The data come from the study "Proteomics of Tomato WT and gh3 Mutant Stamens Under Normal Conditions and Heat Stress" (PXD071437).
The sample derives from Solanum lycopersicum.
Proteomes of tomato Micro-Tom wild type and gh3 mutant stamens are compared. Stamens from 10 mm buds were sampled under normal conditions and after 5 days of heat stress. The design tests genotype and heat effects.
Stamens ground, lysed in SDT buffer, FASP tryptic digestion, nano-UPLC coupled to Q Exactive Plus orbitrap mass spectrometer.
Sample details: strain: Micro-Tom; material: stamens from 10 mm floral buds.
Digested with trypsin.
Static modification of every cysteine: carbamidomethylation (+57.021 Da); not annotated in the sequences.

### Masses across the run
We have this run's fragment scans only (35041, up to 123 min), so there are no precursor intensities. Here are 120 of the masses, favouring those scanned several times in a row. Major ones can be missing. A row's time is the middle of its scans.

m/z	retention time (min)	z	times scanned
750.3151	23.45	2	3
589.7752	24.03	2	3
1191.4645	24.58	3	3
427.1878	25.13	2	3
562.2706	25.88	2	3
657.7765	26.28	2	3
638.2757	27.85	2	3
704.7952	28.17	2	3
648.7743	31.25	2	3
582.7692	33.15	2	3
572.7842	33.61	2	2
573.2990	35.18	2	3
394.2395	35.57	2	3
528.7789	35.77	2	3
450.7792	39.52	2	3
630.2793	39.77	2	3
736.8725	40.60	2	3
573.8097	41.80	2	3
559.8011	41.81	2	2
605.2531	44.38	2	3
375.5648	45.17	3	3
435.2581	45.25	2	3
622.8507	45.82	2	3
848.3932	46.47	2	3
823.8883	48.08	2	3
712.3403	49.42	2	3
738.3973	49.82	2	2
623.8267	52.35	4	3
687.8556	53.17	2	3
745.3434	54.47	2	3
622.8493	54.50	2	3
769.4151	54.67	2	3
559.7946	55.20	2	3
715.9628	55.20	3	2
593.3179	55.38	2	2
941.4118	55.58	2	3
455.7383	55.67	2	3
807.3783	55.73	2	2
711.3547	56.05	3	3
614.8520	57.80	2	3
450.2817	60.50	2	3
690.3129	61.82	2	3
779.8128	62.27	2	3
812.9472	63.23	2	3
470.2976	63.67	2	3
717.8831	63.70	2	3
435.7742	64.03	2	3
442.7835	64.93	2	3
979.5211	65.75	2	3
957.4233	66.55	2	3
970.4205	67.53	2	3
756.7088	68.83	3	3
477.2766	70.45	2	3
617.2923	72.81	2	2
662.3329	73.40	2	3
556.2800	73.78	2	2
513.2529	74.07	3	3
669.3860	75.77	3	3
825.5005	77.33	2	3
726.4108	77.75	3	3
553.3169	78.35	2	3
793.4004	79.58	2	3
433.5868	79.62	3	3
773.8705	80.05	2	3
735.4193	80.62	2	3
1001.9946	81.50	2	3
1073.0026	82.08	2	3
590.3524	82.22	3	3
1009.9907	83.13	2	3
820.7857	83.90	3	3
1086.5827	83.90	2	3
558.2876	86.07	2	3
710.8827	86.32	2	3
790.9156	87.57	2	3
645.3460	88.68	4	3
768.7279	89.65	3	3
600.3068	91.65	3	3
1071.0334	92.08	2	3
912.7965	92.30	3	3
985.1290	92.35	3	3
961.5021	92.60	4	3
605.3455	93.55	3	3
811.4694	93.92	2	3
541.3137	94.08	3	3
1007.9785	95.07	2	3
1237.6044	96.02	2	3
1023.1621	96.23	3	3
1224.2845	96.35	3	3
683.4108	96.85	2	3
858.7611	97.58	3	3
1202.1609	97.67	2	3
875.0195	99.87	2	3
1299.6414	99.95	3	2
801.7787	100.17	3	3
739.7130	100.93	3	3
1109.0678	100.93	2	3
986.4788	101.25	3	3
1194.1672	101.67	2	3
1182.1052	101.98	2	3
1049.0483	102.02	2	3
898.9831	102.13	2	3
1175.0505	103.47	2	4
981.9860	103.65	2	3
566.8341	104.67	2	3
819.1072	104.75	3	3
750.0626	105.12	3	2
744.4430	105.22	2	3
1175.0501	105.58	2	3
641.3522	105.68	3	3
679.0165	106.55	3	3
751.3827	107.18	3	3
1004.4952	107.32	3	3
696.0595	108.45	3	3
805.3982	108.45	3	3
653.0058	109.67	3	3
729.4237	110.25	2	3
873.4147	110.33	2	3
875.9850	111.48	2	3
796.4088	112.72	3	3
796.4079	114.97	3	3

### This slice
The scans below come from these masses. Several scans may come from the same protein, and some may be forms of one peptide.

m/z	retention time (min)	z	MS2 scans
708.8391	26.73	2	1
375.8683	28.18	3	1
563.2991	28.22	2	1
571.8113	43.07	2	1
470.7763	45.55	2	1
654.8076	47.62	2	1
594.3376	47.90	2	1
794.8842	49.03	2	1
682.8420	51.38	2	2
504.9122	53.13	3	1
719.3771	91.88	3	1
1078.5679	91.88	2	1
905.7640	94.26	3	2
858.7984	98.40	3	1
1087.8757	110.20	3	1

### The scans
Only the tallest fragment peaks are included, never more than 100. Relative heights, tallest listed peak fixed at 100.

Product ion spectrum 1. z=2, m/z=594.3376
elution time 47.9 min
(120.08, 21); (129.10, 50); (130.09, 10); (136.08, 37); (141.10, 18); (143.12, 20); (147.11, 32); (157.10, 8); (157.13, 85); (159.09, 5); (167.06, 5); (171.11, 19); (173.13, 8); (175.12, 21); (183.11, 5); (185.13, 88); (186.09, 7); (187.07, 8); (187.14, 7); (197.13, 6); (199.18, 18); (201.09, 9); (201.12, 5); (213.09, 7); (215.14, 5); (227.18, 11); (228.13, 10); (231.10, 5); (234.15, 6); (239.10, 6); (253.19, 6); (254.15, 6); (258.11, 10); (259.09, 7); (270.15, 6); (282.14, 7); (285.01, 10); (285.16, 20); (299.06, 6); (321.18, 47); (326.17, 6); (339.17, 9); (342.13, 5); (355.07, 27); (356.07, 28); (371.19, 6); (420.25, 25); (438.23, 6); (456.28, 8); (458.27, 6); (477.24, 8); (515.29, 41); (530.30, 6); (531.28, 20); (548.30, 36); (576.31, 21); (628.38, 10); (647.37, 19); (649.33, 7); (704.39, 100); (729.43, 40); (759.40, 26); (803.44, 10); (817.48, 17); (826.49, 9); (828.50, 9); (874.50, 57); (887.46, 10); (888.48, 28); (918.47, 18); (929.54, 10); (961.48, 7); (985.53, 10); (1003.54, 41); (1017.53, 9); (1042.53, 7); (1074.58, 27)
Candidates, best first:
1) LAEGLGVQVSSK, high
Source protein: Uncharacterized protein (LOC101263662, A0A3Q7IQV3)
Explained peaks: 147.11 y1 +K; 234.15 y2 +S; 321.18 y3 +S; 420.25 y4 +V; 548.30 y5 +Q; 647.37 y6 +V; 704.39 y7 +G; 817.48 y8 +L; 874.50 y9 +G; 1003.54 y10 +E; 1074.58 y11 +A; 185.13 b2 +LA; 371.19 b4 +EG; 129.10 y1-18; 130.09 y1-17; 530.30 y5-18; 531.28 y5-17; 985.53 y10-18; 157.13 a2; 143.12 int. GL-28; 157.10 int. GV; 171.11 int. GL; 187.07 int. EG; 201.09 int. AE; 228.13 int. VQ; 258.11 int. AEG; 285.16 int. GVQ
Another precursor seems to contribute: EETVTLGPSVR (2+, m/z 594.32): 175.12 y1; 259.09 b2; 458.27 y4; 515.29 y5; 628.38 y6; 729.43 y7; 828.50 y8; 929.54 y9

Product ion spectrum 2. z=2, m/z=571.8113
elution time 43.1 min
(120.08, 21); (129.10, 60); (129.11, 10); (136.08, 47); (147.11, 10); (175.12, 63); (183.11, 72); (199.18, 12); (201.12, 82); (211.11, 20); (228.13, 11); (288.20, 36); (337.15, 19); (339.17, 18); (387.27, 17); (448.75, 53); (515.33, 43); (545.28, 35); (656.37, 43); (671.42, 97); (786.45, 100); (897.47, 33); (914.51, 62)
Candidates, best first:
1) EVQDGVQVIR, high
Source protein: DUF1421 domain-containing protein (LOC101257918, A0A3Q7FA76)
Explained peaks: 175.12 y1 +R; 288.20 y2 +I; 387.27 y3 +V; 515.33 y4 +Q; 671.42 y6 +GV; 786.45 y7 +D; 914.51 y8 +Q; 897.47 y8-17; 448.75 y8-18^2+; 211.11 b2-18; 339.17 b3-18; 201.12 a2; 228.13 int. VQ

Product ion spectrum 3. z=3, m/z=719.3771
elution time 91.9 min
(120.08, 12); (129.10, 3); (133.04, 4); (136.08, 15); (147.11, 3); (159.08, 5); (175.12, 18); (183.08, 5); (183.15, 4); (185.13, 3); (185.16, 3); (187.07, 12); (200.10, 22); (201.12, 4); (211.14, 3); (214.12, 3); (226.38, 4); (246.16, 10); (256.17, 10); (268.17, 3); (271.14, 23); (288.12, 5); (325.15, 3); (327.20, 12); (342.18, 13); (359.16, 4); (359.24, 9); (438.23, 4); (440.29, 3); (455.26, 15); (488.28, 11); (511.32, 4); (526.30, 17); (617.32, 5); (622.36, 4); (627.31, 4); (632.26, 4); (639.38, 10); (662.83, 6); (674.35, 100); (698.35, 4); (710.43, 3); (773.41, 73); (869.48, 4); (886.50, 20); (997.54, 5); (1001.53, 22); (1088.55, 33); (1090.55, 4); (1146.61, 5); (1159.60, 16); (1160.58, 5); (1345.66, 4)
Candidates, best first:
1) AQAAIALATGEASDIVGEELAR, high
Source protein: SLH domain-containing protein (LOC101254456, A0A3Q7FH76)
Explained peaks: 175.12 y1 +R; 246.16 y2 +A; 359.24 y3 +L; 488.28 y4 +E; 617.32 y5 +E; 674.35 y6 +G; 773.41 y7 +V; 886.50 y8 +I; 1001.53 y9 +D; 1088.55 y10 +S; 1159.60 y11 +A; 1345.66 y13 +GE; 200.10 b2 +AQ; 271.14 b3 +A; 342.18 b4 +A; 455.26 b5 +I; 526.30 b6 +A; 639.38 b7 +L; 710.43 b8 +A; 997.54 b11 +TGE; 869.48 y8-17; 183.08 b2-17; 325.15 b4-17; 438.23 b5-17; 622.36 b7-17; 159.08 int. TG; 185.13 int. AI; 187.07 int. GE; 256.17 int. AAI; 288.12 int. TGE; 327.20 int. AAIA; 359.16 int. ATGE

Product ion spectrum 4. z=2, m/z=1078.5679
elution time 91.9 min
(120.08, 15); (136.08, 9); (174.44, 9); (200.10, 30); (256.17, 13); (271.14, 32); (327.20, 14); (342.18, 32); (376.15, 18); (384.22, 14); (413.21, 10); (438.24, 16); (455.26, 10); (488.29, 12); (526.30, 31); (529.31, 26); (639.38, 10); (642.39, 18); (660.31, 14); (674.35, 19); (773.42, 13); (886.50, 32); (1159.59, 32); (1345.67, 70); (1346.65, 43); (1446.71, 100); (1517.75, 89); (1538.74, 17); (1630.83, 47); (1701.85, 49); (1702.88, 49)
The same neutral mass as scan 3, at another charge and at about the same time. The peaks in common include scan 3's b6, b7, y4, y6, y7, y8, y11 and y13.
Candidates, best first:
1) AQAAIALATGEASDIVGEELAR, high
Source protein: SLH domain-containing protein (LOC101254456, A0A3Q7FH76)
Explained peaks: 488.29 y4; 674.35 y6 +GE; 773.42 y7 +V; 886.50 y8 +I; 1159.59 y11 +ASD; 1345.67 y13 +GE; 1446.71 y14 +T; 1517.75 y15 +A; 1630.83 y16 +L; 1701.85 y17 +A; 200.10 b2 +AQ; 271.14 b3 +A; 342.18 b4 +A; 455.26 b5 +I; 526.30 b6 +A; 639.38 b7 +L; 438.24 b5-17; 256.17 int. AAI; 327.20 int. AAIA; 384.22 int. QAAI

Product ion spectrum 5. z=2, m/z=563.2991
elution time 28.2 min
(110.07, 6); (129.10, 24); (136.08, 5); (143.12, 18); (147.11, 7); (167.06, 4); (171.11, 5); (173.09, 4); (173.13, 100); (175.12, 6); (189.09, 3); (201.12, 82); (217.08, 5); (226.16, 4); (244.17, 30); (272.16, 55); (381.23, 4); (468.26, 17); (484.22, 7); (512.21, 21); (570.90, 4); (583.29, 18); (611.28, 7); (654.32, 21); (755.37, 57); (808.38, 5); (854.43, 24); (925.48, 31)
Candidates, best first:
1) SLAVTADSHPK, high
Source protein: Uncharacterized protein (LOC101263662, A0A3Q7IQV3)
Explained peaks: 147.11 y1 +K; 244.17 y2 +P; 381.23 y3 +H; 468.26 y4 +S; 583.29 y5 +D; 654.32 y6 +A; 755.37 y7 +T; 854.43 y8 +V; 925.48 y9 +A; 201.12 b2 +SL; 272.16 b3 +A; 129.10 y1-18; 226.16 y2-18; 173.13 a2; 143.12 int. AV-28; 171.11 int. AV; 173.09 int. TA; 110.07 imm. H

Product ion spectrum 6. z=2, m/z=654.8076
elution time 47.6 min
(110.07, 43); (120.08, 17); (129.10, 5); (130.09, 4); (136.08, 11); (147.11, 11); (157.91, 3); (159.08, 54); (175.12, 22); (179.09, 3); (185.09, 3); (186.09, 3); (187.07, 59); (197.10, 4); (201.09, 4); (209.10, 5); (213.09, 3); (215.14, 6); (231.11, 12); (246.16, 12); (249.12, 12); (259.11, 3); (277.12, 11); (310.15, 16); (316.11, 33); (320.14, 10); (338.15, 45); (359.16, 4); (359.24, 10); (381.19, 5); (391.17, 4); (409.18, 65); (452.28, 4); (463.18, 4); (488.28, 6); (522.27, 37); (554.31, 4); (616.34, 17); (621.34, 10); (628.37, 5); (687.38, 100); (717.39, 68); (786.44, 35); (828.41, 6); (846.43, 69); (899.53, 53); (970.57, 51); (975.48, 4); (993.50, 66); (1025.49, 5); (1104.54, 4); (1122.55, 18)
Candidates, best first:
1) DAEFETQEIAR, high
Source protein: SLH domain-containing protein (LOC101254456, A0A3Q7FH76)
Explained peaks: 175.12 y1 +R; 246.16 y2 +A; 359.24 y3 +I; 488.28 y4 +E; 616.34 y5 +Q; 717.39 y6 +T; 846.43 y7 +E; 993.50 y8 +F; 1122.55 y9 +E; 187.07 b2 +DA; 316.11 b3 +E; 463.18 b4 +F; 1104.54 y9-18; 159.08 a2; 201.09 int. AE; 249.12 int. EF-28; 259.11 int. EF-18; 277.12 int. EF; 359.16 int. ETQ; 120.08 imm. F

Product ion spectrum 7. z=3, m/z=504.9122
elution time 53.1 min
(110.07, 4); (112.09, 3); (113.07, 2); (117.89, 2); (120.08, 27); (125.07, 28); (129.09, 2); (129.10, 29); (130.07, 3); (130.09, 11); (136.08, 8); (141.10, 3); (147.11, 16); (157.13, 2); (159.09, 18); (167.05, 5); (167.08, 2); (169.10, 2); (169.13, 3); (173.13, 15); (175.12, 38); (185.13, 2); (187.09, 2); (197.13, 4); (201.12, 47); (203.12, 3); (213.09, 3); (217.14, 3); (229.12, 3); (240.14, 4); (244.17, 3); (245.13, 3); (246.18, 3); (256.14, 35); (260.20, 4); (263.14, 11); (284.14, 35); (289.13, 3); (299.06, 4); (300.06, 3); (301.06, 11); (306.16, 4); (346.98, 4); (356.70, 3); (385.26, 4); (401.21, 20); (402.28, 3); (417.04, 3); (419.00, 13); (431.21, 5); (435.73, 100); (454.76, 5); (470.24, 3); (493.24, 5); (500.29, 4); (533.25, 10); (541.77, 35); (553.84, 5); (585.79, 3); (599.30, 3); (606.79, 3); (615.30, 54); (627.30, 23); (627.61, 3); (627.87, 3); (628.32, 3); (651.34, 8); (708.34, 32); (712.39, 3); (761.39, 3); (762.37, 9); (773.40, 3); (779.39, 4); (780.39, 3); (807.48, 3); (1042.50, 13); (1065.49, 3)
Candidates, best first: not identified

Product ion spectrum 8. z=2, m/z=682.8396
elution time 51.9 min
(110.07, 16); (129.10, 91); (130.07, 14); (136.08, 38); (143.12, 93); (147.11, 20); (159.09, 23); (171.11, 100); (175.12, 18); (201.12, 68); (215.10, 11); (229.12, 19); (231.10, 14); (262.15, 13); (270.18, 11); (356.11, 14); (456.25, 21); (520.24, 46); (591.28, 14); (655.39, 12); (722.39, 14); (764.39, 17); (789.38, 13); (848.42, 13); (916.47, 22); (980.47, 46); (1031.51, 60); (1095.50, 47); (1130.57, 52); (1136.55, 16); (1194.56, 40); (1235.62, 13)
Candidates, best first:
1) AVVDSEM[Oxidation]EILSR, high
Source protein: SLH domain-containing protein (LOC101254456, A0A3Q7FH76)
Explained peaks: 175.12 y1 +R; 262.15 y2 +S; 764.39 y6; 980.47 y8 +SE; 1095.50 y9 +D; 1194.56 y10 +V; 171.11 b2 +AV; 270.18 b3 +V; 916.47 y8-64; 1130.57 y10-64; 143.12 a2

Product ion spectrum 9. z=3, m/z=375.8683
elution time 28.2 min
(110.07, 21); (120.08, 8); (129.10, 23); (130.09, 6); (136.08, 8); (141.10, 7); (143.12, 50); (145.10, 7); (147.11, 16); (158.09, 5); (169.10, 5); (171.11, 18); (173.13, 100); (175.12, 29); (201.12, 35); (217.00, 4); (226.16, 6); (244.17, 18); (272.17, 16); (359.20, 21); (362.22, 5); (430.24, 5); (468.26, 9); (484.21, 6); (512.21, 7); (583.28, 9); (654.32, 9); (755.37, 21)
Same neutral mass as scan 5, in a different charge state and at about the same time. Shared peaks include that scan's b2, y1, y2, y4, y5, y6 and y7.
Candidates, best first:
1) SLAVTADSHPK, high
Source protein: Uncharacterized protein (LOC101263662, A0A3Q7IQV3)
Explained peaks: 147.11 y1 +K; 244.17 y2 +P; 468.26 y4 +SH; 583.28 y5 +D; 654.32 y6 +A; 755.37 y7 +T; 201.12 b2 +SL; 129.10 y1-18; 130.09 y1-17; 226.16 y2-18; 173.13 a2; 143.12 int. AV-28; 171.11 int. AV; 110.07 imm. H

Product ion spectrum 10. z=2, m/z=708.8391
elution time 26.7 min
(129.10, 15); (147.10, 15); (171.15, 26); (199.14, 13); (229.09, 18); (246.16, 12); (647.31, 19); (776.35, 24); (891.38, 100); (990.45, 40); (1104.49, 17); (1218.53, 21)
Candidates, best first:
1) VVNNVDEANSEAR, high
Source protein: Uncharacterized protein (LOC101258912, A0A3Q7F8Y5)
Explained peaks: 246.16 y2 +AR; 647.31 y6; 776.35 y7 +E; 891.38 y8 +D; 990.45 y9 +V; 1104.49 y10 +N; 1218.53 y11 +N; 199.14 b2 +VV; 171.15 a2; 229.09 int. NN

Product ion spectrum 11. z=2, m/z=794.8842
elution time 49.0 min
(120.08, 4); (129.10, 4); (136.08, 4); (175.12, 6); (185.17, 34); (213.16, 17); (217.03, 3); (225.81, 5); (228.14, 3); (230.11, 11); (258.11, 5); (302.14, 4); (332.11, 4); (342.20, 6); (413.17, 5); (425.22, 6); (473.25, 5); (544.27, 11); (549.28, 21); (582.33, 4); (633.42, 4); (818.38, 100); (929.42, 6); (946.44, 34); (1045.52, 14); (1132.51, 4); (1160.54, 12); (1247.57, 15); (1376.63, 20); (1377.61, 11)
Candidates, best first:
1) VIESDVQPGDLCTR, high
Source protein: SLH domain-containing protein (LOC101254456, A0A3Q7FH76)
Explained peaks: 175.12 y1 +R; 549.28 y4 +LCT; 818.38 y7 +PGD; 946.44 y8 +Q; 1045.52 y9 +V; 1160.54 y10 +D; 1247.57 y11 +S; 1376.63 y12 +E; 213.16 b2 +VI; 342.20 b3 +E; 544.27 b5 +SD; 929.42 y8-17; 185.17 a2; 228.14 int. VQ; 302.14 int. SDV; 332.11 int. ESD

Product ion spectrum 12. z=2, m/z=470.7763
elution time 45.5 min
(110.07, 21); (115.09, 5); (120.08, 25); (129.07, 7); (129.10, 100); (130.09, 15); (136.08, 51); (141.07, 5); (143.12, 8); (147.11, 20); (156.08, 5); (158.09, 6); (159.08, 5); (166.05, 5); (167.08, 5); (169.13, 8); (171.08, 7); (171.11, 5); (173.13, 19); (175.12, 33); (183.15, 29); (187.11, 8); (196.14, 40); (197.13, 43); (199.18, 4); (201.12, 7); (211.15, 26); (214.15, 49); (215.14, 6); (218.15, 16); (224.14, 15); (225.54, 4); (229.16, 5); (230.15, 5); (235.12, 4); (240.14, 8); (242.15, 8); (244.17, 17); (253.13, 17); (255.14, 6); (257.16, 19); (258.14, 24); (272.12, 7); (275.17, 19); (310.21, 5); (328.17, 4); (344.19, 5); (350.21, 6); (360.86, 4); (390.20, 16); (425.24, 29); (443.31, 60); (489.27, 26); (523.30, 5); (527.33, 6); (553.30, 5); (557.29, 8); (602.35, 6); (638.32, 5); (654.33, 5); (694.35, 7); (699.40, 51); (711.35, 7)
Candidates, best first:
1) QLPIVDQK, high
Source protein: SLH domain-containing protein (LOC101254456, A0A3Q7FH76)
Explained peaks: 147.11 y1 +K; 275.17 y2 +Q; 390.20 y3 +D; 489.27 y4 +V; 602.35 y5 +I; 699.40 y6 +P; 350.21 y6^2+; 242.15 b2 +QL; 129.10 y1-18; 130.09 y1-17; 257.16 y2-18; 258.14 y2-17; 224.14 b2-18; 214.15 a2; 310.21 int. PIV; 553.30 int. PIVDQ

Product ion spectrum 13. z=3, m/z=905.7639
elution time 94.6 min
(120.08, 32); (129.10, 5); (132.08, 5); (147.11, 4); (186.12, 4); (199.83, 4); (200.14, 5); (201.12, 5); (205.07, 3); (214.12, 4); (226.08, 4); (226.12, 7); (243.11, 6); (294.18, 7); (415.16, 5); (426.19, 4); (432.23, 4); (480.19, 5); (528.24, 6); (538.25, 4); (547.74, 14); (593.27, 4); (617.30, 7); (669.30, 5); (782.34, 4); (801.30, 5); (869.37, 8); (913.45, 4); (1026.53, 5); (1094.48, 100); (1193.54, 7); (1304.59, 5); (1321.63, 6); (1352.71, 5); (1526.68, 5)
Candidates, best first: no reliable match

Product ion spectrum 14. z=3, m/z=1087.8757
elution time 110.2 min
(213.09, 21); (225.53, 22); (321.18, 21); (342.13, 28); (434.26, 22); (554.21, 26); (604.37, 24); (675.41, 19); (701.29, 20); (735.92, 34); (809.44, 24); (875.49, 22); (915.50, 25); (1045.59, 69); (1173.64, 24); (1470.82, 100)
Candidates, best first:
1) VTDLAFDDITPEDPDFPSIQGLAEAGLLSSK, fairly high
Source protein: SLH domain-containing protein (LOC101254456, A0A3Q7FH76)
Explained peaks: 321.18 y3 +SSK; 434.26 y4 +L; 604.37 y6 +GL; 675.41 y7 +A; 875.49 y9 +AE; 1045.59 y11 +GL; 1173.64 y12 +Q; 1470.82 y15 +PSI; 735.92 y15^2+; 809.44 y16^2+ +F; 915.50 y18^2+ +PD; 213.09 int. DP; 342.13 int. PED; 554.21 int. PEDPD

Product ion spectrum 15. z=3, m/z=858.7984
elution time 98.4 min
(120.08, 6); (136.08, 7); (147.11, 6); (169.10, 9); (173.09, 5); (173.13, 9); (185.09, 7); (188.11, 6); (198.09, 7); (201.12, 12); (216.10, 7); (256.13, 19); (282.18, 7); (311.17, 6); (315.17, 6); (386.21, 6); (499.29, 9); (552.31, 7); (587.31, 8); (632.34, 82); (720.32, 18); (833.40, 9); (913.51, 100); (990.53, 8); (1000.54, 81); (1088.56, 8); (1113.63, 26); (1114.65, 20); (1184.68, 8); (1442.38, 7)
Candidates, best first:
1) NTLGLSYGLALSEAAISPAIPSTTAR, fairly high
Source protein: Uncharacterized protein (LOC101263662, A0A3Q7IQV3)
Explained peaks: 632.34 y6; 913.51 y9 +PAI; 1000.54 y10 +S; 1113.63 y11 +I; 1184.68 y12 +A; 216.10 b2 +NT; 386.21 b4 +LG; 499.29 b5 +L; 990.53 b10; 198.09 b2-18; 311.17 b3-18; 188.11 a2; 169.10 int. PA; 173.09 int. TA; 185.09 int. SP; 256.13 int. SPA; 282.18 int. PAI; 136.08 imm. Y
Another precursor seems to contribute: SINPDEAVAYGAAVQAAILSGEGNEK (3+, m/z 858.76): 147.11 y1; 201.12 b2; 315.17 b3; 720.32 y7; 833.40 y8; 1088.56 y11

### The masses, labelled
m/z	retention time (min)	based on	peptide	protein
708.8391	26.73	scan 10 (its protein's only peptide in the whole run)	VVNNVDEANSEAR	Uncharacterized protein (A0A3Q7F8Y5) (rests on one peptide)
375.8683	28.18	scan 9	SLAVTADSHPK	Uncharacterized protein (A0A3Q7IQV3)
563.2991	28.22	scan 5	SLAVTADSHPK	Uncharacterized protein (A0A3Q7IQV3)
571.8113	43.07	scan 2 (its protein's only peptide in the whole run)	EVQDGVQVIR	DUF1421 domain-containing protein (A0A3Q7FA76) (rests on one peptide)
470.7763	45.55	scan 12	QLPIVDQK	SLH domain-containing protein (A0A3Q7FH76)
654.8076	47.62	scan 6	DAEFETQEIAR	SLH domain-containing protein (A0A3Q7FH76)
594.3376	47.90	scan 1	LAEGLGVQVSSK	Uncharacterized protein (A0A3Q7IQV3)
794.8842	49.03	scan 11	VIESDVQPGDLCTR	SLH domain-containing protein (A0A3Q7FH76)
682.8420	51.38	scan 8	AVVDSEM[Oxidation]EILSR	SLH domain-containing protein (A0A3Q7FH76)
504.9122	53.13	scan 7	unlabelled	-
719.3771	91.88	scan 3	AQAAIALATGEASDIVGEELAR	SLH domain-containing protein (A0A3Q7FH76)
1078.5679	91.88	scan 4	AQAAIALATGEASDIVGEELAR	SLH domain-containing protein (A0A3Q7FH76)
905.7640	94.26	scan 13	unlabelled	-
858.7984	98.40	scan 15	NTLGLSYGLALSEAAISPAIPSTTAR	Uncharacterized protein (A0A3Q7IQV3)
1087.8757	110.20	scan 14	VTDLAFDDITPEDPDFPSIQGLAEAGLLSSK	SLH domain-containing protein (A0A3Q7FH76)

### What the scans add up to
- Scans 1, 5, 9 and 15: 3 peptides of Uncharacterized protein (LOC101263662, A0A3Q7IQV3). These scans cover residues 153-178, 189-199 and 238-249 of its 508 residues.
- Scans 3, 4, 6, 8, 11, 12 and 14: 6 peptides of SLH domain-containing protein (LOC101254456, A0A3Q7FH76). These scans cover residues 443-456, 487-517, 558-565, 618-639, 712-723 and 755-765 of its 943 residues.